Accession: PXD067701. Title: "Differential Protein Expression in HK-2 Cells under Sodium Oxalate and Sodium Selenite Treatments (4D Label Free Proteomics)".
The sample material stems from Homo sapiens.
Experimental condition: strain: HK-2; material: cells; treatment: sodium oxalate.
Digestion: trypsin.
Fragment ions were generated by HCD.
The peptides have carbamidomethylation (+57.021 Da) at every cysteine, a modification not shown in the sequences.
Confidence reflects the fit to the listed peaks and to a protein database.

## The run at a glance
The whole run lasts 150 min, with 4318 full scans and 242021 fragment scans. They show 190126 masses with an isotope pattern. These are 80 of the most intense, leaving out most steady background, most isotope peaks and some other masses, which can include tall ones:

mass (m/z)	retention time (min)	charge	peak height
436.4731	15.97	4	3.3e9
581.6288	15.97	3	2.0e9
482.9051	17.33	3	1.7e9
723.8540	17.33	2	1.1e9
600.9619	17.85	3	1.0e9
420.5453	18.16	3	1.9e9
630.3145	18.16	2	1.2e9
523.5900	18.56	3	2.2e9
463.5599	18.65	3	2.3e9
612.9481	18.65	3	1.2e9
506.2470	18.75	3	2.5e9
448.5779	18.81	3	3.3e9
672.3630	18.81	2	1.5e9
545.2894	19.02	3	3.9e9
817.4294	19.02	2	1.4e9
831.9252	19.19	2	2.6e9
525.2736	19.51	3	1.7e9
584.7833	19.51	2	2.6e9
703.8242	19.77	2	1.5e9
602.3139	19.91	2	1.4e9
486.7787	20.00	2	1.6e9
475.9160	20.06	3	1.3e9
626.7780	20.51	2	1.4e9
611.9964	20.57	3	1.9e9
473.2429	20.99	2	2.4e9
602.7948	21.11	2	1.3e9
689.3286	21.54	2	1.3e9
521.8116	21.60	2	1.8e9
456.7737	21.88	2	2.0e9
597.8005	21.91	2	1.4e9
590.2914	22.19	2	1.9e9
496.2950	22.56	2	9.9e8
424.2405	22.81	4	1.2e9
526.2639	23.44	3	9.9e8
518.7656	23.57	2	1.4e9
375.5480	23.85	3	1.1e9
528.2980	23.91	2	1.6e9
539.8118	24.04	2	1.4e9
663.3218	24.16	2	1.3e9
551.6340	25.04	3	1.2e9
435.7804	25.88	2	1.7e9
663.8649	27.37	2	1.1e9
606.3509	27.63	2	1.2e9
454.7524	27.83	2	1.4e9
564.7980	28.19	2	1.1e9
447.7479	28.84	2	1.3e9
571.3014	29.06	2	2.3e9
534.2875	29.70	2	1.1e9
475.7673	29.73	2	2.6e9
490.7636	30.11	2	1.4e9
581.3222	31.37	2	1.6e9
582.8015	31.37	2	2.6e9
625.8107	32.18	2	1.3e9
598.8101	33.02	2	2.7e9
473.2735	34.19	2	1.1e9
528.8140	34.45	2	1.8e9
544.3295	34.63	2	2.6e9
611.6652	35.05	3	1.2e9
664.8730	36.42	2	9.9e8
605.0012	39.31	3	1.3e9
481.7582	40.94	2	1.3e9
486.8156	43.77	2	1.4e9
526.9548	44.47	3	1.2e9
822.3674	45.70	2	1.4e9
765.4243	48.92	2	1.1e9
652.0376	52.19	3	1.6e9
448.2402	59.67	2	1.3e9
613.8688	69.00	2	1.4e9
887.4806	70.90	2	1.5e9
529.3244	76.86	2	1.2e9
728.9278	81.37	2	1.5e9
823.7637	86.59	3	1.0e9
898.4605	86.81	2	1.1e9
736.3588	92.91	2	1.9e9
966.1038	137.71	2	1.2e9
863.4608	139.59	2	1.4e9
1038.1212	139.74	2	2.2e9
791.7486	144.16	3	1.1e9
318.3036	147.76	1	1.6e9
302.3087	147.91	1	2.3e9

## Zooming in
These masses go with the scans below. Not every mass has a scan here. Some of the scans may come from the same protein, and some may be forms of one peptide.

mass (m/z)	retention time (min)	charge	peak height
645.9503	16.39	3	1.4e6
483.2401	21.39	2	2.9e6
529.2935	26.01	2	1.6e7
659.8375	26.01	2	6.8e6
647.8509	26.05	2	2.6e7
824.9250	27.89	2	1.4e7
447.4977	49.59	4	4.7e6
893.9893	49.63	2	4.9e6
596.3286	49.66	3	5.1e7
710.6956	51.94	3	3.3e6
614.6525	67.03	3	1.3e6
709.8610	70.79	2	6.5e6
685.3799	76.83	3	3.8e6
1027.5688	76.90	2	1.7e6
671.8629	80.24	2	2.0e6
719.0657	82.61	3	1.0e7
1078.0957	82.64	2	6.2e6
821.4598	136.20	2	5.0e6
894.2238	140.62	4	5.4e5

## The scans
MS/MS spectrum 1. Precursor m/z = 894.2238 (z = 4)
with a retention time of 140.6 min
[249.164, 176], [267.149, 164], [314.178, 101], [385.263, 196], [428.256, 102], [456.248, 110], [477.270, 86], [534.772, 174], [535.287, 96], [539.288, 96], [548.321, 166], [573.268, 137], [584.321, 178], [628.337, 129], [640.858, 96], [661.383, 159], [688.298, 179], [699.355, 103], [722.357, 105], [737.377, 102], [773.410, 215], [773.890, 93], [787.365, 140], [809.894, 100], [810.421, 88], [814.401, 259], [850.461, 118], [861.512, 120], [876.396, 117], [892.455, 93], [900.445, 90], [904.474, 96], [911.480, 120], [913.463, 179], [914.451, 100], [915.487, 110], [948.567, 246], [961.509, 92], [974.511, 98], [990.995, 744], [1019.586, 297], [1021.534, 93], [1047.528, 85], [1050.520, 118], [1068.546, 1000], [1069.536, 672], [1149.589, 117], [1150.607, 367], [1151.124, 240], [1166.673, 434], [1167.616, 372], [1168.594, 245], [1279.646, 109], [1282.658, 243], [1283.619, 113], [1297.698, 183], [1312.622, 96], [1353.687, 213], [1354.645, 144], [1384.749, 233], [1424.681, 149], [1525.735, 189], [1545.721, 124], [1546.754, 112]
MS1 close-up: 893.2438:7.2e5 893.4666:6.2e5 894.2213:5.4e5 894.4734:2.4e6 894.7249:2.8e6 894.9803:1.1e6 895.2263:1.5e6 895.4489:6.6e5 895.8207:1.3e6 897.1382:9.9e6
Likeliest peptide: FFTSGTVTVQVLEAIPTSGLTAADVPALVDTCHR (highly likely, 90%)
From: 1-acyl-sn-glycerol-3-phosphate acyltransferase beta (AGPAT2, O15120)
Peaks accounted for:
[249.164, 176] [none], [267.149, 164] [a2], [314.178, 101] [none], [385.263, 196] [none], [428.256, 102] [internal VTVQ], [456.248, 110] [internal PTSGL], [477.270, 86] [none], [534.772, 174] [y9²⁺], [535.287, 96] [none], [539.288, 96] [none], [548.321, 166] [none], [573.268, 137] [y4], [584.321, 178] [none], [628.337, 129] [none], [640.858, 96] [none], [661.383, 159] [none], [688.298, 179] [y5], [699.355, 103] [none], [722.357, 105] [b7-H2O], [737.377, 102] [none], [773.410, 215] [none], [773.890, 93] [none], [787.365, 140] [y6], [809.894, 100] [none], [810.421, 88] [none], [814.401, 259] [none], [850.461, 118] [none], [861.512, 120] [none], [876.396, 117] [none], [892.455, 93] [none], [900.445, 90] [y7], [904.474, 96] [none], [911.480, 120] [none], [913.463, 179] [none], [914.451, 100] [none], [915.487, 110] [none], [948.567, 246] [none], [961.509, 92] [none], [974.511, 98] [none], [990.995, 744] [y19²⁺], [1019.586, 297] [none], [1021.534, 93] [none], [1047.528, 85] [y20²⁺], [1050.520, 118] [b10-H2O], [1068.546, 1000] [b10], [1069.536, 672] [none], [1149.589, 117] [b11-H2O], [1150.607, 367] [b11-NH3], [1151.124, 240] [none], [1166.673, 434] [none], [1167.616, 372] [b11], [1168.594, 245] [none], [1279.646, 109] [none], [1282.658, 243] [y11], [1283.619, 113] [none], [1297.698, 183] [none], [1312.622, 96] [none], [1353.687, 213] [y12], [1354.645, 144] [none], [1384.749, 233] [none], [1424.681, 149] [y13], [1525.735, 189] [y14], [1545.721, 124] [none], [1546.754, 112] [none]

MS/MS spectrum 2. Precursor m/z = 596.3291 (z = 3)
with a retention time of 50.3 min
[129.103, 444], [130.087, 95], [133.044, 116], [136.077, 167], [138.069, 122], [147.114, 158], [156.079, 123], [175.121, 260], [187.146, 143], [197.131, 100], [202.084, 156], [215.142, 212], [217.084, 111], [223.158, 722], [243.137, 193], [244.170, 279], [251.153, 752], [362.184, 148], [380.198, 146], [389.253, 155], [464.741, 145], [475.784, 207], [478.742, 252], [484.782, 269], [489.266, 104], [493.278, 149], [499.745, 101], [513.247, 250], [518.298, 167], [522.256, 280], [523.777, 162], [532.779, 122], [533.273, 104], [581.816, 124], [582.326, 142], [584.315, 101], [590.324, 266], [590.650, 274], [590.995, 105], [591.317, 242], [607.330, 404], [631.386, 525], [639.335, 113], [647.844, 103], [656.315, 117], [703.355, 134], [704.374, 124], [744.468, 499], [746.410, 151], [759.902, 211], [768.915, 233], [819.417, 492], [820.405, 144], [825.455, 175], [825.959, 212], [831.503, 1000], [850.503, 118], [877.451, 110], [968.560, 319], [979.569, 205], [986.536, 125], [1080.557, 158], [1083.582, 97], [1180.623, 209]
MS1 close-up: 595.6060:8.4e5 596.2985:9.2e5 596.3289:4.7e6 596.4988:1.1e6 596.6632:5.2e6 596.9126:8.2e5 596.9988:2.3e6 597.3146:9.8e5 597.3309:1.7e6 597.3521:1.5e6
Likeliest peptide: HLEINPDHSIIETLR (almost certain, 99%)
From: Heat shock protein HSP 90-alpha (HSP90AA1, P07900)
Peaks accounted for:
[129.103, 444] [none], [130.087, 95] [none], [133.044, 116] [none], [136.077, 167] [none], [138.069, 122] [none], [147.114, 158] [none], [156.079, 123] [none], [175.121, 260] [y1], [187.146, 143] [internal TL-CO], [197.131, 100] [internal TL-H2O], [202.084, 156] [none], [215.142, 212] [internal TL], [217.084, 111] [none], [223.158, 722] [a2], [243.137, 193] [internal LE], [244.170, 279] [none], [251.153, 752] [b2], [362.184, 148] [b3-H2O], [380.198, 146] [b3], [389.253, 155] [y3], [464.741, 145] [none], [475.784, 207] [y8-H2O²⁺], [478.742, 252] [b8²⁺], [484.782, 269] [y8²⁺], [489.266, 104] [none], [493.278, 149] [b4], [499.745, 101] [none], [513.247, 250] [b9-H2O²⁺], [518.298, 167] [y4], [522.256, 280] [b9²⁺], [523.777, 162] [none], [532.779, 122] [none], [533.273, 104] [none], [581.816, 124] [y10-H2O²⁺], [582.326, 142] [none], [584.315, 101] [none], [590.324, 266] [prec-H2O³⁺], [590.650, 274] [prec-NH3³⁺], [590.995, 105] [none], [591.317, 242] [none], [607.330, 404] [b5], [631.386, 525] [y5], [639.335, 113] [y11-NH3²⁺], [647.844, 103] [y11²⁺], [656.315, 117] [none], [703.355, 134] [none], [704.374, 124] [b6], [744.468, 499] [y6], [746.410, 151] [none], [759.902, 211] [y13-H2O²⁺], [768.915, 233] [y13²⁺], [819.417, 492] [b7], [820.405, 144] [none], [825.455, 175] [y14²⁺], [825.959, 212] [y14²⁺ M+1], [831.503, 1000] [y7], [850.503, 118] [none], [877.451, 110] [none], [968.560, 319] [y8], [979.569, 205] [none], [986.536, 125] [none], [1080.557, 158] [none], [1083.582, 97] [y9], [1180.623, 209] [y10]

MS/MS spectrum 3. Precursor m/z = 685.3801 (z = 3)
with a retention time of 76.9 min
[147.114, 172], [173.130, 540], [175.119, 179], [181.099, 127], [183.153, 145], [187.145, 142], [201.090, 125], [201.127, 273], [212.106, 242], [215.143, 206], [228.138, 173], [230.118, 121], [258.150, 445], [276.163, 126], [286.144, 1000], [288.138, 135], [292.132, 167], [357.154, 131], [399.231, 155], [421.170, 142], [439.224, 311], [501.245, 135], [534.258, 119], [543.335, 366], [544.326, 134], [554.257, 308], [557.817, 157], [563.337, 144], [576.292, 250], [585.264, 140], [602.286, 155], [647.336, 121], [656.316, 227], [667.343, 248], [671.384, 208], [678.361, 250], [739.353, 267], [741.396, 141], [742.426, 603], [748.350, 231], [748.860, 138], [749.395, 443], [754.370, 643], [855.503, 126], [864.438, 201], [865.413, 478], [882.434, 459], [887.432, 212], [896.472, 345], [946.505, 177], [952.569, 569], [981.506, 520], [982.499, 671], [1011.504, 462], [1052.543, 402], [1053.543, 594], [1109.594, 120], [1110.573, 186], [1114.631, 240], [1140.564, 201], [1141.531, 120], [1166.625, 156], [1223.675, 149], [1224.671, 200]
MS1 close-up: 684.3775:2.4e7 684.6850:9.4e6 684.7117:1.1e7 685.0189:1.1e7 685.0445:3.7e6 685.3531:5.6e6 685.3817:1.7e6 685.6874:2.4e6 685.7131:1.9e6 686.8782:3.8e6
Likeliest peptide: YQELLVNQNPIAQPLASR (almost certain, 99%)
From: H/ACA ribonucleoprotein complex subunit 2 (NHP2, Q9NX24)
Peaks accounted for:
[147.114, 172] [none], [173.130, 540] [none], [175.119, 179] [y1], [181.099, 127] [none], [183.153, 145] [none], [187.145, 142] [none], [201.090, 125] [none], [201.127, 273] [none], [212.106, 242] [none], [215.143, 206] [none], [228.138, 173] [none], [230.118, 121] [none], [258.150, 445] [none], [276.163, 126] [none], [286.144, 1000] [none], [288.138, 135] [none], [292.132, 167] [b2], [357.154, 131] [none], [399.231, 155] [none], [421.170, 142] [b3], [439.224, 311] [none], [501.245, 135] [none], [534.258, 119] [b4], [543.335, 366] [y5], [544.326, 134] [none], [554.257, 308] [none], [557.817, 157] [none], [563.337, 144] [none], [576.292, 250] [none], [585.264, 140] [none], [602.286, 155] [none], [647.336, 121] [b5], [656.316, 227] [none], [667.343, 248] [none], [671.384, 208] [y6], [678.361, 250] [none], [739.353, 267] [none], [741.396, 141] [none], [742.426, 603] [y7], [748.350, 231] [none], [748.860, 138] [none], [749.395, 443] [none], [754.370, 643] [none], [855.503, 126] [y8], [864.438, 201] [none], [865.413, 478] [none], [882.434, 459] [none], [887.432, 212] [none], [896.472, 345] [none], [946.505, 177] [none], [952.569, 569] [y9], [981.506, 520] [none], [982.499, 671] [none], [1011.504, 462] [none], [1052.543, 402] [none], [1053.543, 594] [none], [1109.594, 120] [none], [1110.573, 186] [none], [1114.631, 240] [none], [1140.564, 201] [none], [1141.531, 120] [none], [1166.625, 156] [none], [1223.675, 149] [none], [1224.671, 200] [none]

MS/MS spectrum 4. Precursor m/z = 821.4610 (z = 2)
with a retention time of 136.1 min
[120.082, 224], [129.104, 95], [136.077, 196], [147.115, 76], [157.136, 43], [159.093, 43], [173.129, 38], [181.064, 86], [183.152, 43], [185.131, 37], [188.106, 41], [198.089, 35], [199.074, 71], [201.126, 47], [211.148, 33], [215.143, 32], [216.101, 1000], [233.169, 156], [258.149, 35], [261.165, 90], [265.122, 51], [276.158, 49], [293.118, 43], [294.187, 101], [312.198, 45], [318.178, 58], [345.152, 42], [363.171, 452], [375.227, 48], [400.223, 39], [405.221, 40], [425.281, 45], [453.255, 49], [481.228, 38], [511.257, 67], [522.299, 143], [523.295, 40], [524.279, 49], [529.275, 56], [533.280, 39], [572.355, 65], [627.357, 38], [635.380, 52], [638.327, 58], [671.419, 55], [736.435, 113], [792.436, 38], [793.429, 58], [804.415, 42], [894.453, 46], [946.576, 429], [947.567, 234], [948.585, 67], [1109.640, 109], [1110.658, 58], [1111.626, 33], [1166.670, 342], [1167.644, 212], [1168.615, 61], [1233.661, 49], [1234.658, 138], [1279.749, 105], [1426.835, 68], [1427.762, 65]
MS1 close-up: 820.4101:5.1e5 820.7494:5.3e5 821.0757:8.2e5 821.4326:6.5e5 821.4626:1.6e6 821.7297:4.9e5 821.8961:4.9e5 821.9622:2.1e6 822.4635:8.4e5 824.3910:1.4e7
Likeliest peptide: SQFIGYPITLFVEK (almost certain, 99%)
From: Heat shock protein HSP 90-alpha (HSP90AA1, P07900) (or a close relative)
Peaks accounted for:
[120.082, 224] [imm F], [129.104, 95] [y1-H2O], [136.077, 196] [imm Y], [147.115, 76] [y1], [157.136, 43] [none], [159.093, 43] [none], [173.129, 38] [none], [181.064, 86] [none], [183.152, 43] [internal PI-CO], [185.131, 37] [none], [188.106, 41] [a2], [198.089, 35] [b2-H2O], [199.074, 71] [b2-NH3], [201.126, 47] [none], [211.148, 33] [internal PI], [215.143, 32] [internal IT], [216.101, 1000] [b2], [233.169, 156] [internal FI-CO], [258.149, 35] [y2-H2O], [261.165, 90] [internal FI], [265.122, 51] [none], [276.158, 49] [y2], [293.118, 43] [none], [294.187, 101] [internal PIT-H2O], [312.198, 45] [internal PIT], [318.178, 58] [none], [345.152, 42] [none], [363.171, 452] [b3], [375.227, 48] [y3], [400.223, 39] [none], [405.221, 40] [none], [425.281, 45] [internal PITL], [453.255, 49] [none], [481.228, 38] [none], [511.257, 67] [none], [522.299, 143] [y4], [523.295, 40] [none], [524.279, 49] [none], [529.275, 56] [none], [533.280, 39] [b5], [572.355, 65] [internal PITLF], [627.357, 38] [none], [635.380, 52] [y5], [638.327, 58] [none], [671.419, 55] [internal PITLFV], [736.435, 113] [y6], [792.436, 38] [none], [793.429, 58] [none], [804.415, 42] [none], [894.453, 46] [none], [946.576, 429] [y8], [947.567, 234] [none], [948.585, 67] [none], [1109.640, 109] [y9], [1110.658, 58] [none], [1111.626, 33] [none], [1166.670, 342] [y10], [1167.644, 212] [none], [1168.615, 61] [none], [1233.661, 49] [none], [1234.658, 138] [none], [1279.749, 105] [y11], [1426.835, 68] [y12], [1427.762, 65] [none]

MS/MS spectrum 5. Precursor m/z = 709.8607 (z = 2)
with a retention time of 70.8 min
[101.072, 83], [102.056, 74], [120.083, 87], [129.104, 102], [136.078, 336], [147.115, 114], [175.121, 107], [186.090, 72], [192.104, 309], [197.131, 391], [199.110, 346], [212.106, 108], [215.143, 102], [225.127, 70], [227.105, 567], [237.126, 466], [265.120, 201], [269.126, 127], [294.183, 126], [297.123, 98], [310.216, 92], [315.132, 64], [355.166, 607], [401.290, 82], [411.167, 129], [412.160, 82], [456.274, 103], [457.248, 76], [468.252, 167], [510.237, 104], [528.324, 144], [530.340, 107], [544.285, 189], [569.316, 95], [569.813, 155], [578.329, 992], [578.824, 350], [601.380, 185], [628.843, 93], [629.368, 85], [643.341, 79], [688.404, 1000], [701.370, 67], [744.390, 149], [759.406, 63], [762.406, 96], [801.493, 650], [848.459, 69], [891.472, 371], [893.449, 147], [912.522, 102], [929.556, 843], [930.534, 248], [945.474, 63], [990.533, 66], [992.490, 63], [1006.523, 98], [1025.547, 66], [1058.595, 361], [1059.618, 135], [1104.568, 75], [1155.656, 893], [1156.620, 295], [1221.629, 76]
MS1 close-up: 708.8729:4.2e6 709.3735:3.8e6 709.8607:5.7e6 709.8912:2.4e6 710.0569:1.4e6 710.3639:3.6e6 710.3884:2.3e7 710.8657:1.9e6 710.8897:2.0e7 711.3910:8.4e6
Likeliest peptide: EGGANVFTVSYFK (almost certain, 99%)
From: Aspartate--tRNA ligase, cytoplasmic (DARS1, P14868)
Peaks accounted for:
[101.072, 83] [none], [102.056, 74] [a1], [120.083, 87] [imm F], [129.104, 102] [y1-H2O], [136.078, 336] [imm Y], [147.115, 114] [y1], [175.121, 107] [none], [186.090, 72] [none], [192.104, 309] [none], [197.131, 391] [none], [199.110, 346] [none], [212.106, 108] [none], [215.143, 102] [none], [225.127, 70] [none], [227.105, 567] [none], [237.126, 466] [none], [265.120, 201] [none], [269.126, 127] [none], [294.183, 126] [y2], [297.123, 98] [b4-H2O], [310.216, 92] [none], [315.132, 64] [b4], [355.166, 607] [none], [401.290, 82] [none], [411.167, 129] [b5-H2O], [412.160, 82] [none], [456.274, 103] [none], [457.248, 76] [y3], [468.252, 167] [none], [510.237, 104] [b6-H2O], [528.324, 144] [none], [530.340, 107] [none], [544.285, 189] [y4], [569.316, 95] [none], [569.813, 155] [none], [578.329, 992] [none], [578.824, 350] [none], [601.380, 185] [none], [628.843, 93] [none], [629.368, 85] [none], [643.341, 79] [y5], [688.404, 1000] [none], [701.370, 67] [none], [744.390, 149] [y6], [759.406, 63] [none], [762.406, 96] [none], [801.493, 650] [none], [848.459, 69] [none], [891.472, 371] [y7], [893.449, 147] [none], [912.522, 102] [none], [929.556, 843] [none], [930.534, 248] [none], [945.474, 63] [none], [990.533, 66] [y8], [992.490, 63] [none], [1006.523, 98] [none], [1025.547, 66] [none], [1058.595, 361] [none], [1059.618, 135] [none], [1104.568, 75] [y9], [1155.656, 893] [none], [1156.620, 295] [none], [1221.629, 76] [none]

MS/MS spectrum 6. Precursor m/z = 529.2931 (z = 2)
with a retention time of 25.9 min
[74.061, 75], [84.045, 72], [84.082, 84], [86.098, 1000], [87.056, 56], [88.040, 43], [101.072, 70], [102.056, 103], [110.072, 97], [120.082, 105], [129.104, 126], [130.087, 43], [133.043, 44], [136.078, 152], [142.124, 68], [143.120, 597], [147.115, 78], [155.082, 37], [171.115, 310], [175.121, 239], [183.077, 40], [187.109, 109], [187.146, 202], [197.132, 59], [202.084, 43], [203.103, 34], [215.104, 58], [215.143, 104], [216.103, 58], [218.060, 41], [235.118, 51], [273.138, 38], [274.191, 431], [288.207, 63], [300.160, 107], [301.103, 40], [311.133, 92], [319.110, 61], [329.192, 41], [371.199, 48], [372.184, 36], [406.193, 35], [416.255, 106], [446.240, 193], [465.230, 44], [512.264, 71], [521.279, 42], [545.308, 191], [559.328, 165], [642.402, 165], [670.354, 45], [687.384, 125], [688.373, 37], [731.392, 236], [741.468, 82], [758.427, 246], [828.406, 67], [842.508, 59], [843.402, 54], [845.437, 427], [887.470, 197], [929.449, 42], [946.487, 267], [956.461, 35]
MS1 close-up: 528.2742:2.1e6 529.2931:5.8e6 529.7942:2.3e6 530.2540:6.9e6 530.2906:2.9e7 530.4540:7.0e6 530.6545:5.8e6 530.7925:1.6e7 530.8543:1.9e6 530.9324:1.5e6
Likeliest peptide: GIEAQLGDVR (almost certain, 99%)
From: Keratin, type I cytoskeletal 19 (KRT19, P08727) (or a close relative)
Peaks accounted for:
[74.061, 75] [none], [84.045, 72] [imm E-H2O], [84.082, 84] [none], [86.098, 1000] [imm L/I], [87.056, 56] [none], [88.040, 43] [imm D], [101.072, 70] [imm Q], [102.056, 103] [imm E], [110.072, 97] [none], [120.082, 105] [none], [129.104, 126] [none], [130.087, 43] [none], [133.043, 44] [none], [136.078, 152] [none], [142.124, 68] [none], [143.120, 597] [a2], [147.115, 78] [none], [155.082, 37] [none], [171.115, 310] [b2], [175.121, 239] [y1], [183.077, 40] [none], [187.109, 109] [internal DV-CO], [187.146, 202] [none], [197.132, 59] [none], [202.084, 43] [none], [203.103, 34] [none], [215.104, 58] [internal DV], [215.143, 104] [none], [216.103, 58] [none], [218.060, 41] [none], [235.118, 51] [none], [273.138, 38] [none], [274.191, 431] [y2], [288.207, 63] [none], [300.160, 107] [b3], [301.103, 40] [none], [311.133, 92] [none], [319.110, 61] [none], [329.192, 41] [none], [371.199, 48] [b4], [372.184, 36] [none], [406.193, 35] [none], [416.255, 106] [none], [446.240, 193] [y4], [465.230, 44] [none], [512.264, 71] [none], [521.279, 42] [none], [545.308, 191] [none], [559.328, 165] [y5], [642.402, 165] [none], [670.354, 45] [none], [687.384, 125] [y6], [688.373, 37] [none], [731.392, 236] [none], [741.468, 82] [none], [758.427, 246] [y7], [828.406, 67] [none], [842.508, 59] [none], [843.402, 54] [none], [845.437, 427] [none], [887.470, 197] [y8], [929.449, 42] [none], [946.487, 267] [none], [956.461, 35] [none]

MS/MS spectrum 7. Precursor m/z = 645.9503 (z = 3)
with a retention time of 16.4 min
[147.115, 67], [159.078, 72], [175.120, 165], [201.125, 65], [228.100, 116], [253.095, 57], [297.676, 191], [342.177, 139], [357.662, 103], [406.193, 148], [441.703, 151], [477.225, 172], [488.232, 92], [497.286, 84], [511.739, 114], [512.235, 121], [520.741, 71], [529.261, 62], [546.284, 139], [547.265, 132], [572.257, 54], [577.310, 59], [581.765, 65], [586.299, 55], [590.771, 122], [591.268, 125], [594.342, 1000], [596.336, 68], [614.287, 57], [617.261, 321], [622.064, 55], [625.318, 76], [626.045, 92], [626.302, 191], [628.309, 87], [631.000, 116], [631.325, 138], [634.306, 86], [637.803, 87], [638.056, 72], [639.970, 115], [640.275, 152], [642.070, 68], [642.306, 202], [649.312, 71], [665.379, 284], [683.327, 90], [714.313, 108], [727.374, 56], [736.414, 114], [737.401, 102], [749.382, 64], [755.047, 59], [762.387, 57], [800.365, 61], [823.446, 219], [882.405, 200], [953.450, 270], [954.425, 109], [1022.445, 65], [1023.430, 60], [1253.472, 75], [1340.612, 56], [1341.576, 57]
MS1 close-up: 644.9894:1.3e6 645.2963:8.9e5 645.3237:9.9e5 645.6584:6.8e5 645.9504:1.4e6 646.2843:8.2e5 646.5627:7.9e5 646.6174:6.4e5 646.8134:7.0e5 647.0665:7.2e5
Likeliest peptide: ECDFREDDSVHAYHR (about even, 60%)
From: Endonuclease G, mitochondrial (ENDOG, Q14249), if the peptide is right
Peaks accounted for:
[147.115, 67] [none], [159.078, 72] [none], [175.120, 165] [y1], [201.125, 65] [none], [228.100, 116] [none], [253.095, 57] [none], [297.676, 191] [none], [342.177, 139] [y5²⁺], [357.662, 103] [none], [406.193, 148] [none], [441.703, 151] [none], [477.225, 172] [none], [488.232, 92] [none], [497.286, 84] [none], [511.739, 114] [none], [512.235, 121] [none], [520.741, 71] [none], [529.261, 62] [y4-NH3], [546.284, 139] [y4], [547.265, 132] [none], [572.257, 54] [none], [577.310, 59] [none], [581.765, 65] [none], [586.299, 55] [none], [590.771, 122] [none], [591.268, 125] [none], [594.342, 1000] [none], [596.336, 68] [none], [614.287, 57] [none], [617.261, 321] [none], [622.064, 55] [none], [625.318, 76] [none], [626.045, 92] [none], [626.302, 191] [none], [628.309, 87] [none], [631.000, 116] [none], [631.325, 138] [none], [634.306, 86] [none], [637.803, 87] [none], [638.056, 72] [none], [639.970, 115] [none], [640.275, 152] [prec-NH3³⁺], [642.070, 68] [none], [642.306, 202] [none], [649.312, 71] [none], [665.379, 284] [none], [683.327, 90] [y5], [714.313, 108] [none], [727.374, 56] [none], [736.414, 114] [none], [737.401, 102] [none], [749.382, 64] [none], [755.047, 59] [none], [762.387, 57] [none], [800.365, 61] [none], [823.446, 219] [none], [882.405, 200] [none], [953.450, 270] [none], [954.425, 109] [none], [1022.445, 65] [none], [1023.430, 60] [none], [1253.472, 75] [b10], [1340.612, 56] [none], [1341.576, 57] [none]
Probably co-isolated: RSEDEPPAASASAAPPPQR (3+), giving 497.29 = y4, 594.34 = y5, 617.26 = b5, 665.38 = y6, 714.31 = b6, 736.41 = y7, 823.45 = y8, 882.41 = b8, 1340.61 = b14

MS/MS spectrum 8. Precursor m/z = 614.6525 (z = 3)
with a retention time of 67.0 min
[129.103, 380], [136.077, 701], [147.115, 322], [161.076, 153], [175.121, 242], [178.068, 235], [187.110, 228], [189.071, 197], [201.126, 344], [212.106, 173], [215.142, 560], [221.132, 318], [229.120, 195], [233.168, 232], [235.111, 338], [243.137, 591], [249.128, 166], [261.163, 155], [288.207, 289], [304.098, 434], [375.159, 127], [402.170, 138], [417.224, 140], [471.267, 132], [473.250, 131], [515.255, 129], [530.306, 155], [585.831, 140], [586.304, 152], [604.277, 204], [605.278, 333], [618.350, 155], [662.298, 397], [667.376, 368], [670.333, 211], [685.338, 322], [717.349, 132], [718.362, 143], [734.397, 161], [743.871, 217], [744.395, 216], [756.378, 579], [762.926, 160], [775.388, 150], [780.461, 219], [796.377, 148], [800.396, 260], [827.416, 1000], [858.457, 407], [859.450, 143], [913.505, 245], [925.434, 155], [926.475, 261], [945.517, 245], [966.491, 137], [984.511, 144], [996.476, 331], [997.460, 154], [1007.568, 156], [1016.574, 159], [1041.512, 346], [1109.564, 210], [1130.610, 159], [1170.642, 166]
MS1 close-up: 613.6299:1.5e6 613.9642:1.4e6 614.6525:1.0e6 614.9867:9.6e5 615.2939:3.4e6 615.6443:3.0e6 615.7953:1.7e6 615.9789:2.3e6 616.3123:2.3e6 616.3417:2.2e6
Likeliest peptide: LELFTELAEDKENYK (almost certain, 99%)
From: Heat shock protein HSP 90-alpha (HSP90AA1, P07900)
Peaks accounted for:
[129.103, 380] [y1-H2O], [136.077, 701] [imm Y], [147.115, 322] [y1], [161.076, 153] [none], [175.121, 242] [none], [178.068, 235] [none], [187.110, 228] [none], [189.071, 197] [none], [201.126, 344] [none], [212.106, 173] [none], [215.142, 560] [a2], [221.132, 318] [none], [229.120, 195] [none], [233.168, 232] [none], [235.111, 338] [none], [243.137, 591] [b2], [249.128, 166] [none], [261.163, 155] [none], [288.207, 289] [none], [304.098, 434] [none], [375.159, 127] [none], [402.170, 138] [none], [417.224, 140] [none], [471.267, 132] [none], [473.250, 131] [none], [515.255, 129] [none], [530.306, 155] [none], [585.831, 140] [none], [586.304, 152] [none], [604.277, 204] [none], [605.278, 333] [none], [618.350, 155] [none], [662.298, 397] [none], [667.376, 368] [none], [670.333, 211] [y11²⁺], [685.338, 322] [none], [717.349, 132] [none], [718.362, 143] [none], [734.397, 161] [none], [743.871, 217] [y12²⁺], [744.395, 216] [none], [756.378, 579] [none], [762.926, 160] [none], [775.388, 150] [none], [780.461, 219] [none], [796.377, 148] [y6], [800.396, 260] [y13²⁺], [827.416, 1000] [none], [858.457, 407] [none], [859.450, 143] [none], [913.505, 245] [none], [925.434, 155] [y7], [926.475, 261] [none], [945.517, 245] [none], [966.491, 137] [none], [984.511, 144] [none], [996.476, 331] [y8], [997.460, 154] [none], [1007.568, 156] [none], [1016.574, 159] [none], [1041.512, 346] [none], [1109.564, 210] [y9], [1130.610, 159] [none], [1170.642, 166] [none]

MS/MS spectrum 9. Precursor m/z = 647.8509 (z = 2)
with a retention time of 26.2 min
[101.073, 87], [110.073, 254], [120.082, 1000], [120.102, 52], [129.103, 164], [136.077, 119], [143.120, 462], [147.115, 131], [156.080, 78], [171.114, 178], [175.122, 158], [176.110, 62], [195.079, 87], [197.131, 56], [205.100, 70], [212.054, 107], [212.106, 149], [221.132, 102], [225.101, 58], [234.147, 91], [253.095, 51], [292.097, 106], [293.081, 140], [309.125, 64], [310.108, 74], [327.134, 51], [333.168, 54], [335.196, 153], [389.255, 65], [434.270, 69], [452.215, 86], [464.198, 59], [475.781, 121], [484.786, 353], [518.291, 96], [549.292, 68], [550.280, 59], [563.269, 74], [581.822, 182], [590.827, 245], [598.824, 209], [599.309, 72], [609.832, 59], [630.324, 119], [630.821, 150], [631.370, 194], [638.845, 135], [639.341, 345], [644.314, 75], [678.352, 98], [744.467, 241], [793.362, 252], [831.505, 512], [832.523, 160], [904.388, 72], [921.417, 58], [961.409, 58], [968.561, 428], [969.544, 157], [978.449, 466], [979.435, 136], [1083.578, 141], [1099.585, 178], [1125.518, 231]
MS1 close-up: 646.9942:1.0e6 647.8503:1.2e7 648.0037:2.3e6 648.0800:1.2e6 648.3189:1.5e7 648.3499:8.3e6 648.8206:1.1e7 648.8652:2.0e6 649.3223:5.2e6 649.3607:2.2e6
Compared with scan 2, this peptide measures about 492.28 Da lighter. Recurring here: that scan's y1, y3, y4, y6, y7, y8, y8²⁺ and y9. Shifted by that mass: scan 2's b7 to 327.13 (b3 here).
Likeliest peptide: NPDHSIIETLR (almost certain, 99%)
From: Heat shock protein HSP 90-alpha (HSP90AA1, P07900)
Peaks accounted for:
[101.073, 87] [none], [110.073, 254] [imm H], [120.082, 1000] [none], [120.102, 52] [none], [129.103, 164] [none], [136.077, 119] [none], [143.120, 462] [none], [147.115, 131] [none], [156.080, 78] [none], [171.114, 178] [none], [175.122, 158] [y1], [176.110, 62] [none], [195.079, 87] [b2-NH3], [197.131, 56] [none], [205.100, 70] [none], [212.054, 107] [none], [212.106, 149] [b2], [221.132, 102] [none], [225.101, 58] [none], [234.147, 91] [none], [253.095, 51] [none], [292.097, 106] [none], [293.081, 140] [none], [309.125, 64] [b3-H2O], [310.108, 74] [b3-NH3], [327.134, 51] [b3], [333.168, 54] [none], [335.196, 153] [none], [389.255, 65] [y3], [434.270, 69] [none], [452.215, 86] [none], [464.198, 59] [b4], [475.781, 121] [y8-H2O²⁺], [484.786, 353] [y8²⁺], [518.291, 96] [y4], [549.292, 68] [none], [550.280, 59] [none], [563.269, 74] [none], [581.822, 182] [y10-H2O²⁺], [590.827, 245] [y10²⁺], [598.824, 209] [none], [599.309, 72] [none], [609.832, 59] [none], [630.324, 119] [none], [630.821, 150] [none], [631.370, 194] [none], [638.845, 135] [prec-H2O²⁺], [639.341, 345] [prec-NH3²⁺], [644.314, 75] [none], [678.352, 98] [none], [744.467, 241] [y6], [793.362, 252] [none], [831.505, 512] [y7], [832.523, 160] [none], [904.388, 72] [none], [921.417, 58] [none], [961.409, 58] [none], [968.561, 428] [y8], [969.544, 157] [none], [978.449, 466] [none], [979.435, 136] [none], [1083.578, 141] [y9], [1099.585, 178] [none], [1125.518, 231] [none]

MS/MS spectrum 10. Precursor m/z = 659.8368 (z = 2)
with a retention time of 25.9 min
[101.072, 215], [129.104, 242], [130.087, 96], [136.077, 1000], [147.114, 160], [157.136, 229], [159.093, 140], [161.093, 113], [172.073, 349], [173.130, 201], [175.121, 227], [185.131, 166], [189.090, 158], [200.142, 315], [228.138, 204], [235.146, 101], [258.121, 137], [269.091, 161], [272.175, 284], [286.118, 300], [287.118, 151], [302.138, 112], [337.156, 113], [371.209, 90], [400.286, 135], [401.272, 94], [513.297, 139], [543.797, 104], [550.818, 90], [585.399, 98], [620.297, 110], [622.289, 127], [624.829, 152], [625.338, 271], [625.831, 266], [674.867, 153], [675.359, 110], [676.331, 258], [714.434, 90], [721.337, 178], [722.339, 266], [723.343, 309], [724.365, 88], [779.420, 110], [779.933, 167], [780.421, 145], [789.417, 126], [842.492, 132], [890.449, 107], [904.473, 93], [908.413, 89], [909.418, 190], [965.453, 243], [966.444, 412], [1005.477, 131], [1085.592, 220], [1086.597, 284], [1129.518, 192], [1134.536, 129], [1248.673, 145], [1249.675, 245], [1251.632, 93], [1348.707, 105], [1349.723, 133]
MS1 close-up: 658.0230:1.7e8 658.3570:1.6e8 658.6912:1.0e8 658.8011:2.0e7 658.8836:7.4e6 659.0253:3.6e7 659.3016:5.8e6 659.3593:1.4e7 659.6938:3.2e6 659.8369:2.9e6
Likeliest peptide: ALEDTLAETEAR (highly likely, 90%)
From: Keratin, type I cytoskeletal 19 (KRT19, P08727) (or a close relative)
Peaks accounted for:
[101.072, 215] [none], [129.104, 242] [none], [130.087, 96] [none], [136.077, 1000] [none], [147.114, 160] [none], [157.136, 229] [a2], [159.093, 140] [none], [161.093, 113] [none], [172.073, 349] [none], [173.130, 201] [none], [175.121, 227] [y1], [185.131, 166] [b2], [189.090, 158] [none], [200.142, 315] [none], [228.138, 204] [none], [235.146, 101] [none], [258.121, 137] [none], [269.091, 161] [none], [272.175, 284] [none], [286.118, 300] [none], [287.118, 151] [none], [302.138, 112] [none], [337.156, 113] [none], [371.209, 90] [none], [400.286, 135] [none], [401.272, 94] [none], [513.297, 139] [none], [543.797, 104] [none], [550.818, 90] [none], [585.399, 98] [none], [620.297, 110] [none], [622.289, 127] [none], [624.829, 152] [none], [625.338, 271] [none], [625.831, 266] [none], [674.867, 153] [none], [675.359, 110] [none], [676.331, 258] [y6], [714.434, 90] [none], [721.337, 178] [none], [722.339, 266] [none], [723.343, 309] [none], [724.365, 88] [none], [779.420, 110] [none], [779.933, 167] [none], [780.421, 145] [none], [789.417, 126] [y7], [842.492, 132] [none], [890.449, 107] [y8], [904.473, 93] [none], [908.413, 89] [none], [909.418, 190] [none], [965.453, 243] [none], [966.444, 412] [none], [1005.477, 131] [y9], [1085.592, 220] [none], [1086.597, 284] [none], [1129.518, 192] [none], [1134.536, 129] [y10], [1248.673, 145] [none], [1249.675, 245] [none], [1251.632, 93] [none], [1348.707, 105] [none], [1349.723, 133] [none]

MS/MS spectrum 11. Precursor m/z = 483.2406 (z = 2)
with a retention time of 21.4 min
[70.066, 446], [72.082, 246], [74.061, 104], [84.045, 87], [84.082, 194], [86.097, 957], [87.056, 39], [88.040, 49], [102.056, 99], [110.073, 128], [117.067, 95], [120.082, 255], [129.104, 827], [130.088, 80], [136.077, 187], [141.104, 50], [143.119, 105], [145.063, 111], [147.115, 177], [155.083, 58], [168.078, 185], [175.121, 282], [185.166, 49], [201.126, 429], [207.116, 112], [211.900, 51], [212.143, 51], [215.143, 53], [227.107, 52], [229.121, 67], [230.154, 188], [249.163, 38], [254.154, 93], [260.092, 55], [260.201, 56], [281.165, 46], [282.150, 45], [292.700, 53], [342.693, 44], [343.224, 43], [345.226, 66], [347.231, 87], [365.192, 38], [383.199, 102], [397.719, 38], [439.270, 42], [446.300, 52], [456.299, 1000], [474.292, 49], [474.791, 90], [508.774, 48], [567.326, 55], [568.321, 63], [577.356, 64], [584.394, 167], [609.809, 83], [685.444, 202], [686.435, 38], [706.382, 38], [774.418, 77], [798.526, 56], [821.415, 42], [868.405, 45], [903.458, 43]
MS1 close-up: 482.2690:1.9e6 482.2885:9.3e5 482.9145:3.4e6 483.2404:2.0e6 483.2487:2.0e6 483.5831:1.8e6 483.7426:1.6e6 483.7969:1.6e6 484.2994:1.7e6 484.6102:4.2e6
Likeliest peptide: SGDEMVSLK (highly likely, 85%)
From: Heat shock protein HSP 90-alpha (HSP90AA1, P07900)
Peaks accounted for:
[70.066, 446] [none], [72.082, 246] [imm V], [74.061, 104] [none], [84.045, 87] [imm E-H2O], [84.082, 194] [imm K-NH3], [86.097, 957] [imm L/I], [87.056, 39] [none], [88.040, 49] [imm D], [102.056, 99] [imm E], [110.073, 128] [none], [117.067, 95] [a2], [120.082, 255] [none], [129.104, 827] [y1-H2O], [130.088, 80] [y1-NH3], [136.077, 187] [none], [141.104, 50] [none], [143.119, 105] [none], [145.063, 111] [b2], [147.115, 177] [y1], [155.083, 58] [none], [168.078, 185] [none], [175.121, 282] [none], [185.166, 49] [none], [201.126, 429] [none], [207.116, 112] [none], [211.900, 51] [none], [212.143, 51] [none], [215.143, 53] [y4-NH3²⁺], [227.107, 52] [none], [229.121, 67] [none], [230.154, 188] [none], [249.163, 38] [none], [254.154, 93] [none], [260.092, 55] [b3], [260.201, 56] [y2], [281.165, 46] [none], [282.150, 45] [none], [292.700, 53] [none], [342.693, 44] [none], [343.224, 43] [none], [345.226, 66] [none], [347.231, 87] [y3], [365.192, 38] [none], [383.199, 102] [none], [397.719, 38] [none], [439.270, 42] [none], [446.300, 52] [y4], [456.299, 1000] [none], [474.292, 49] [none], [474.791, 90] [none], [508.774, 48] [none], [567.326, 55] [none], [568.321, 63] [none], [577.356, 64] [none], [584.394, 167] [none], [609.809, 83] [none], [685.444, 202] [none], [686.435, 38] [none], [706.382, 38] [y6], [774.418, 77] [none], [798.526, 56] [none], [821.415, 42] [y7], [868.405, 45] [none], [903.458, 43] [none]

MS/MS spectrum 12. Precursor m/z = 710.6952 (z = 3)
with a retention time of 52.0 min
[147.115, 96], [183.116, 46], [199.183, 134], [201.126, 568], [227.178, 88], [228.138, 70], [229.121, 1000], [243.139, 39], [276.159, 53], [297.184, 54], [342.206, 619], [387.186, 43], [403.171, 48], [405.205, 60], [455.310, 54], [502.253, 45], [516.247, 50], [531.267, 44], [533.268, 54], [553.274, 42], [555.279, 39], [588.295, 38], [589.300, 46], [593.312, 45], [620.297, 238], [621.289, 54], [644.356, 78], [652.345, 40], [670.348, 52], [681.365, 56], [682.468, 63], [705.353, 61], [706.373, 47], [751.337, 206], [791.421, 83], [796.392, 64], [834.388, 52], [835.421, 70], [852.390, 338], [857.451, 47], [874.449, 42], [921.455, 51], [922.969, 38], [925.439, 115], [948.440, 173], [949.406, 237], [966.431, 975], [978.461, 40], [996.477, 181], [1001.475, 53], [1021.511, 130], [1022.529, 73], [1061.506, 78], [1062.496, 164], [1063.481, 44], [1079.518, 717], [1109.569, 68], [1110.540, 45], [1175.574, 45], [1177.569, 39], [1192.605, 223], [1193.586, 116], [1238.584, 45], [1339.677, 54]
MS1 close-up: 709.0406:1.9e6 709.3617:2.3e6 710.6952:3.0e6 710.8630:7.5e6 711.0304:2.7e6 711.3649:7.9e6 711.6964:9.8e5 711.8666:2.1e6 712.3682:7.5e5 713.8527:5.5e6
Relative to scan 8, this peptide measures about 288.13 Da heavier. The peaks in common include that scan's y1, y6, y7, y8 and y9. Shifted by that mass: that scan's b2 to 531.27 (b4 here).
Likeliest peptide: KCLELFTELAEDKENYK (highly likely, 90%)
From: Heat shock protein HSP 90-alpha (HSP90AA1, P07900)
Peaks accounted for:
[147.115, 96] [y1], [183.116, 46] [none], [199.183, 134] [none], [201.126, 568] [none], [227.178, 88] [none], [228.138, 70] [none], [229.121, 1000] [none], [243.139, 39] [none], [276.159, 53] [none], [297.184, 54] [none], [342.206, 619] [none], [387.186, 43] [none], [403.171, 48] [none], [405.205, 60] [none], [455.310, 54] [none], [502.253, 45] [b8-H2O²⁺], [516.247, 50] [none], [531.267, 44] [b4], [533.268, 54] [none], [553.274, 42] [y4], [555.279, 39] [y9²⁺], [588.295, 38] [none], [589.300, 46] [none], [593.312, 45] [none], [620.297, 238] [none], [621.289, 54] [none], [644.356, 78] [b5], [652.345, 40] [none], [670.348, 52] [none], [681.365, 56] [y5], [682.468, 63] [none], [705.353, 61] [none], [706.373, 47] [none], [751.337, 206] [none], [791.421, 83] [b6], [796.392, 64] [y6], [834.388, 52] [none], [835.421, 70] [none], [852.390, 338] [none], [857.451, 47] [none], [874.449, 42] [b7-H2O], [921.455, 51] [none], [922.969, 38] [none], [925.439, 115] [y7], [948.440, 173] [none], [949.406, 237] [none], [966.431, 975] [none], [978.461, 40] [y8-H2O], [996.477, 181] [y8], [1001.475, 53] [y16²⁺], [1021.511, 130] [b8], [1022.529, 73] [none], [1061.506, 78] [none], [1062.496, 164] [none], [1063.481, 44] [none], [1079.518, 717] [none], [1109.569, 68] [y9], [1110.540, 45] [none], [1175.574, 45] [none], [1177.569, 39] [none], [1192.605, 223] [none], [1193.586, 116] [none], [1238.584, 45] [y10], [1339.677, 54] [y11]
Probably co-isolated: DLLLNTMSQEEK (2+), giving 229.12 = b2, 276.16 = y2, 342.21 = b3, 405.21 = y3, 620.30 = y5, 751.34 = y6, 852.39 = y7, 966.43 = y8, 1079.52 = y9, 1192.61 = y10

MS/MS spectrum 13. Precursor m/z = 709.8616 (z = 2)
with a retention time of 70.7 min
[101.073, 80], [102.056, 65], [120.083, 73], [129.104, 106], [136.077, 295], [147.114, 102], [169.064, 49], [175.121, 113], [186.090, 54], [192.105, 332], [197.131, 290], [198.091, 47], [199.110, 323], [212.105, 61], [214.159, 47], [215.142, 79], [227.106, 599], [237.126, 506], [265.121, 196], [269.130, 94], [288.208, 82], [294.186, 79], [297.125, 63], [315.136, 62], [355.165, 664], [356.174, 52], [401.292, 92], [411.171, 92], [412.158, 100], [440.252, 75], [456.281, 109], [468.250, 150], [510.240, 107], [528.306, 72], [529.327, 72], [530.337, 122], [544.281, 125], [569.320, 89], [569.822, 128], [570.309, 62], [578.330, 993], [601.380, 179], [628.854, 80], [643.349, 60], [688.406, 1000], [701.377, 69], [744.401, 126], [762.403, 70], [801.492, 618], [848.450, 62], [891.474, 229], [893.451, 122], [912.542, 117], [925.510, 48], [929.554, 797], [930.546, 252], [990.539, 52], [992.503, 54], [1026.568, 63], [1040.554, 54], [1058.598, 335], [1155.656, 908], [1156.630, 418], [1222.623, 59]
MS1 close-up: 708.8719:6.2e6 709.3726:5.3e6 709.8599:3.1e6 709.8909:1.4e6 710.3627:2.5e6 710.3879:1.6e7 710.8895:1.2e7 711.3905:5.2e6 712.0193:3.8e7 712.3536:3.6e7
The same precursor as scan 5 and at about the same time. Recurring here: scan 5's b4, y1, y2, y4, y5, y6, y7 and y8.
Likeliest peptide: EGGANVFTVSYFK (highly likely, 90%)
From: Aspartate--tRNA ligase, cytoplasmic (DARS1, P14868)
Peaks accounted for:
[101.073, 80] [none], [102.056, 65] [a1], [120.083, 73] [imm F], [129.104, 106] [y1-H2O], [136.077, 295] [imm Y], [147.114, 102] [y1], [169.064, 49] [b2-H2O], [175.121, 113] [none], [186.090, 54] [none], [192.105, 332] [none], [197.131, 290] [none], [198.091, 47] [none], [199.110, 323] [none], [212.105, 61] [none], [214.159, 47] [none], [215.142, 79] [none], [227.106, 599] [none], [237.126, 506] [none], [265.121, 196] [none], [269.130, 94] [none], [288.208, 82] [none], [294.186, 79] [y2], [297.125, 63] [b4-H2O], [315.136, 62] [b4], [355.165, 664] [none], [356.174, 52] [none], [401.292, 92] [none], [411.171, 92] [b5-H2O], [412.158, 100] [none], [440.252, 75] [none], [456.281, 109] [none], [468.250, 150] [none], [510.240, 107] [b6-H2O], [528.306, 72] [none], [529.327, 72] [none], [530.337, 122] [none], [544.281, 125] [y4], [569.320, 89] [none], [569.822, 128] [none], [570.309, 62] [none], [578.330, 993] [none], [601.380, 179] [none], [628.854, 80] [none], [643.349, 60] [y5], [688.406, 1000] [none], [701.377, 69] [none], [744.401, 126] [y6], [762.403, 70] [none], [801.492, 618] [none], [848.450, 62] [none], [891.474, 229] [y7], [893.451, 122] [none], [912.542, 117] [none], [925.510, 48] [none], [929.554, 797] [none], [930.546, 252] [none], [990.539, 52] [y8], [992.503, 54] [none], [1026.568, 63] [none], [1040.554, 54] [none], [1058.598, 335] [none], [1155.656, 908] [none], [1156.630, 418] [none], [1222.623, 59] [none]

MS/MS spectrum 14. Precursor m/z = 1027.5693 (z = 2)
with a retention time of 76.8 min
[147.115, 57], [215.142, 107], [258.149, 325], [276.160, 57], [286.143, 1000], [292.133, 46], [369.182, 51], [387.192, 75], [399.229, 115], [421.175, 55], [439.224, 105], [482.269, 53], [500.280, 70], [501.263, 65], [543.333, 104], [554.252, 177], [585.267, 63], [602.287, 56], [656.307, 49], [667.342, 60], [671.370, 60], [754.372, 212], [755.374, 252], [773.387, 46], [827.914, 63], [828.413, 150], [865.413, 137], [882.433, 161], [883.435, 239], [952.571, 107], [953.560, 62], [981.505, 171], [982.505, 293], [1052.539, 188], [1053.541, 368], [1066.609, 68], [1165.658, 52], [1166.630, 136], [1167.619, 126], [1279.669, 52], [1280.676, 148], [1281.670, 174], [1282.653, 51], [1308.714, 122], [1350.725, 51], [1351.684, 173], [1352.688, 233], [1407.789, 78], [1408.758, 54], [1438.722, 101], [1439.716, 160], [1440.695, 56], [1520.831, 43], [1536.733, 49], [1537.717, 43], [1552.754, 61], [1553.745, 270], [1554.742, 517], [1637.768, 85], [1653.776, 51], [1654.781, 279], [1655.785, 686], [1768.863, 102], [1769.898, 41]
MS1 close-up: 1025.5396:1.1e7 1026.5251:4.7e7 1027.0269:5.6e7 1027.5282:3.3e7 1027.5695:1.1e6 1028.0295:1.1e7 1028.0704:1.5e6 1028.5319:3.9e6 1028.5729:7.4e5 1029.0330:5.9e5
The same neutral mass as scan 3, in a different charge state and at about the same time. Recurring here: scan 3's b2, b3, y5, y6 and y9.
Likeliest peptide: YQELLVNQNPIAQPLASR (highly likely, 85%)
From: H/ACA ribonucleoprotein complex subunit 2 (NHP2, Q9NX24)
Peaks accounted for:
[147.115, 57] [none], [215.142, 107] [none], [258.149, 325] [none], [276.160, 57] [none], [286.143, 1000] [none], [292.133, 46] [b2], [369.182, 51] [none], [387.192, 75] [none], [399.229, 115] [none], [421.175, 55] [b3], [439.224, 105] [none], [482.269, 53] [none], [500.280, 70] [none], [501.263, 65] [none], [543.333, 104] [y5], [554.252, 177] [none], [585.267, 63] [none], [602.287, 56] [none], [656.307, 49] [none], [667.342, 60] [none], [671.370, 60] [y6], [754.372, 212] [none], [755.374, 252] [none], [773.387, 46] [none], [827.914, 63] [none], [828.413, 150] [none], [865.413, 137] [none], [882.433, 161] [none], [883.435, 239] [none], [952.571, 107] [y9], [953.560, 62] [none], [981.505, 171] [none], [982.505, 293] [none], [1052.539, 188] [none], [1053.541, 368] [none], [1066.609, 68] [y10], [1165.658, 52] [none], [1166.630, 136] [none], [1167.619, 126] [none], [1279.669, 52] [none], [1280.676, 148] [none], [1281.670, 174] [none], [1282.653, 51] [none], [1308.714, 122] [y12], [1350.725, 51] [none], [1351.684, 173] [none], [1352.688, 233] [none], [1407.789, 78] [y13], [1408.758, 54] [none], [1438.722, 101] [none], [1439.716, 160] [none], [1440.695, 56] [none], [1520.831, 43] [y14], [1536.733, 49] [none], [1537.717, 43] [none], [1552.754, 61] [none], [1553.745, 270] [none], [1554.742, 517] [none], [1637.768, 85] [none], [1653.776, 51] [none], [1654.781, 279] [none], [1655.785, 686] [none], [1768.863, 102] [none], [1769.898, 41] [none]

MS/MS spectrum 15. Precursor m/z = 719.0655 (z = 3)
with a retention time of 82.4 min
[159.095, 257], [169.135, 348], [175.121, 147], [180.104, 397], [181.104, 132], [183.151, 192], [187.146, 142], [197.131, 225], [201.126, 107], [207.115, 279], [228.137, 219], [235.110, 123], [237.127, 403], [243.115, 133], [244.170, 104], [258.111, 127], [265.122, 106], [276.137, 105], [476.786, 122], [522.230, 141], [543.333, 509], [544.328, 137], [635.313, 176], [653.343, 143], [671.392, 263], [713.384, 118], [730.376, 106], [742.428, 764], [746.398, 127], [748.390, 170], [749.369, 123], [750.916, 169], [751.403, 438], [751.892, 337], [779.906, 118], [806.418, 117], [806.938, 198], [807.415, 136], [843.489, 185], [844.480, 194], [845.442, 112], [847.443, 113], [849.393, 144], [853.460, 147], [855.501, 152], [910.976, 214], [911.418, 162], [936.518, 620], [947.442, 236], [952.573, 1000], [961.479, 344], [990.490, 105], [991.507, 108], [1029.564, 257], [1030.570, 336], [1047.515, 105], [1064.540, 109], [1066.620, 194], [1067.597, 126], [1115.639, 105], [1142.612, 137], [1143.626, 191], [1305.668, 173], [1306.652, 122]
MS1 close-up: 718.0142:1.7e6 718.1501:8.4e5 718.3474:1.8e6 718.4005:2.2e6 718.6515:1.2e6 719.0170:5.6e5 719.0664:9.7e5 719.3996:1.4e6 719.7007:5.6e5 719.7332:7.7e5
Against scan 14, this peptide measures about 101.05 Da heavier. The peaks in common include that scan's y5, y9 and y10. Shifted by that mass: that scan's b3 to 522.23 (b4 here).
Likeliest peptide: TYQELLVNQNPIAQPLASR (almost certain, 99%)
From: H/ACA ribonucleoprotein complex subunit 2 (NHP2, Q9NX24)
Peaks accounted for:
[159.095, 257] [none], [169.135, 348] [none], [175.121, 147] [y1], [180.104, 397] [none], [181.104, 132] [none], [183.151, 192] [none], [187.146, 142] [none], [197.131, 225] [none], [201.126, 107] [none], [207.115, 279] [none], [228.137, 219] [none], [235.110, 123] [none], [237.127, 403] [a2], [243.115, 133] [none], [244.170, 104] [none], [258.111, 127] [none], [265.122, 106] [b2], [276.137, 105] [none], [476.786, 122] [y9²⁺], [522.230, 141] [b4], [543.333, 509] [y5], [544.328, 137] [none], [635.313, 176] [b5], [653.343, 143] [none], [671.392, 263] [y6], [713.384, 118] [prec-NH3³⁺], [730.376, 106] [b6-H2O], [742.428, 764] [y7], [746.398, 127] [none], [748.390, 170] [b6], [749.369, 123] [none], [750.916, 169] [none], [751.403, 438] [none], [751.892, 337] [none], [779.906, 118] [none], [806.418, 117] [none], [806.938, 198] [none], [807.415, 136] [none], [843.489, 185] [none], [844.480, 194] [none], [845.442, 112] [none], [847.443, 113] [none], [849.393, 144] [none], [853.460, 147] [none], [855.501, 152] [y8], [910.976, 214] [none], [911.418, 162] [none], [936.518, 620] [none], [947.442, 236] [none], [952.573, 1000] [y9], [961.479, 344] [none], [990.490, 105] [none], [991.507, 108] [none], [1029.564, 257] [none], [1030.570, 336] [none], [1047.515, 105] [none], [1064.540, 109] [none], [1066.620, 194] [y10], [1067.597, 126] [none], [1115.639, 105] [none], [1142.612, 137] [none], [1143.626, 191] [none], [1305.668, 173] [none], [1306.652, 122] [none]

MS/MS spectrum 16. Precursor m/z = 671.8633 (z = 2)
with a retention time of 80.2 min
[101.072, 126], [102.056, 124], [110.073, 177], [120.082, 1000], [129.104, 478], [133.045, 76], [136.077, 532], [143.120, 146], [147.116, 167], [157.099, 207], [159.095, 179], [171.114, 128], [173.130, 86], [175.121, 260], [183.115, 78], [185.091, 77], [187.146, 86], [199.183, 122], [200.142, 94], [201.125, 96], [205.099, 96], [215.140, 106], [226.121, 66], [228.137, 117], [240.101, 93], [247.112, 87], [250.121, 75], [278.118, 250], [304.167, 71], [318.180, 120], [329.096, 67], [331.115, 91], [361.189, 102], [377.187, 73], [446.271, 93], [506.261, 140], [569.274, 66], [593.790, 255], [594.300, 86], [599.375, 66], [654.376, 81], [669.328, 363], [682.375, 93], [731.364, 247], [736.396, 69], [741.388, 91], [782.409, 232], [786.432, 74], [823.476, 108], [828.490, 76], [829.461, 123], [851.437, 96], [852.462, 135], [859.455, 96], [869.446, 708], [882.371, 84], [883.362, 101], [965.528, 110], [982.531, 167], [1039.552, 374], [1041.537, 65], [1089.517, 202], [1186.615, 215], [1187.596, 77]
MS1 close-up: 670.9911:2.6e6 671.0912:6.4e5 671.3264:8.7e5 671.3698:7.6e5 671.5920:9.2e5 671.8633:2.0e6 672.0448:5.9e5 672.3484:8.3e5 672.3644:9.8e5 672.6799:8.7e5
Likeliest peptide: GVFGLSLYTTER (almost certain, 99%)
From: Transformer-2 protein homolog beta (TRA2B, P62995) (or a close relative)
Peaks accounted for:
[101.072, 126] [none], [102.056, 124] [imm E], [110.073, 177] [none], [120.082, 1000] [imm F], [129.104, 478] [a2], [133.045, 76] [none], [136.077, 532] [imm Y], [143.120, 146] [internal GL-CO], [147.116, 167] [none], [157.099, 207] [b2], [159.095, 179] [none], [171.114, 128] [internal GL], [173.130, 86] [internal LS-CO], [175.121, 260] [y1], [183.115, 78] [internal LS-H2O], [185.091, 77] [none], [187.146, 86] [none], [199.183, 122] [none], [200.142, 94] [none], [201.125, 96] [internal LS], [205.099, 96] [internal FG], [215.140, 106] [none], [226.121, 66] [none], [228.137, 117] [none], [240.101, 93] [none], [247.112, 87] [none], [250.121, 75] [none], [278.118, 250] [none], [304.167, 71] [b3], [318.180, 120] [none], [329.096, 67] [none], [331.115, 91] [none], [361.189, 102] [b4], [377.187, 73] [none], [446.271, 93] [none], [506.261, 140] [y4], [569.274, 66] [none], [593.790, 255] [none], [594.300, 86] [none], [599.375, 66] [none], [654.376, 81] [none], [669.328, 363] [y5], [682.375, 93] [none], [731.364, 247] [none], [736.396, 69] [none], [741.388, 91] [none], [782.409, 232] [y6], [786.432, 74] [none], [823.476, 108] [none], [828.490, 76] [none], [829.461, 123] [none], [851.437, 96] [y7-H2O], [852.462, 135] [none], [859.455, 96] [none], [869.446, 708] [y7], [882.371, 84] [none], [883.362, 101] [none], [965.528, 110] [none], [982.531, 167] [y8], [1039.552, 374] [b10], [1041.537, 65] [none], [1089.517, 202] [none], [1186.615, 215] [y10], [1187.596, 77] [none]

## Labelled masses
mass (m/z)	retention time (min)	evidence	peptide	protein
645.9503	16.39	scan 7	ECDFREDDSVHAYHR (uncertain)	ENDOG, if the peptide is right
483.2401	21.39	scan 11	SGDEMVSLK	HSP90AA1
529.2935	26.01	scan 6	GIEAQLGDVR	KRT19 (or a close relative)
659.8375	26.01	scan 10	ALEDTLAETEAR	KRT19 (or a close relative)
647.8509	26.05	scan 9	NPDHSIIETLR	HSP90AA1
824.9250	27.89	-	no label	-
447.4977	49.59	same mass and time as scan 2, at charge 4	HLEINPDHSIIETLR	HSP90AA1
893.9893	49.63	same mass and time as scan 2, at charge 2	HLEINPDHSIIETLR	HSP90AA1
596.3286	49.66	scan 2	HLEINPDHSIIETLR	HSP90AA1
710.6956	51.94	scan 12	KCLELFTELAEDKENYK	HSP90AA1
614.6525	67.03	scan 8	LELFTELAEDKENYK	HSP90AA1
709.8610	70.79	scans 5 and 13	EGGANVFTVSYFK	DARS1
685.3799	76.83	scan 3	YQELLVNQNPIAQPLASR	NHP2
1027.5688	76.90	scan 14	YQELLVNQNPIAQPLASR	NHP2
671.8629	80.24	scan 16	GVFGLSLYTTER	TRA2B (or a close relative)
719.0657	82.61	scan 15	TYQELLVNQNPIAQPLASR	NHP2
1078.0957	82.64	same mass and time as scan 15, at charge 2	TYQELLVNQNPIAQPLASR	NHP2
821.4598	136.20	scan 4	SQFIGYPITLFVEK	HSP90AA1 (or a close relative)
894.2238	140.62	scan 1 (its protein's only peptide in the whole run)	FFTSGTVTVQVLEAIPTSGLTAADVPALVDTCHR	AGPAT2 (rests on one peptide)

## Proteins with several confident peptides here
- Scans 2, 4, 8, 9, 11 and 12: 6 peptides of Heat shock protein HSP 90-alpha (HSP90AA1, P07900). These scans cover residues 211-224, 419-435, 470-478 and 633-647 of its 732 residues. 1 of the peptides could also come from a close relative.
- Scans 3, 14 and 15: 2 peptides of H/ACA ribonucleoprotein complex subunit 2 (NHP2, Q9NX24). These scans cover residues 23-41 of its 153 residues.
- Scans 6 and 10: 2 peptides of Keratin, type I cytoskeletal 19 (KRT19, P08727). These scans cover residues 319-330 and 344-353 of its 400 residues.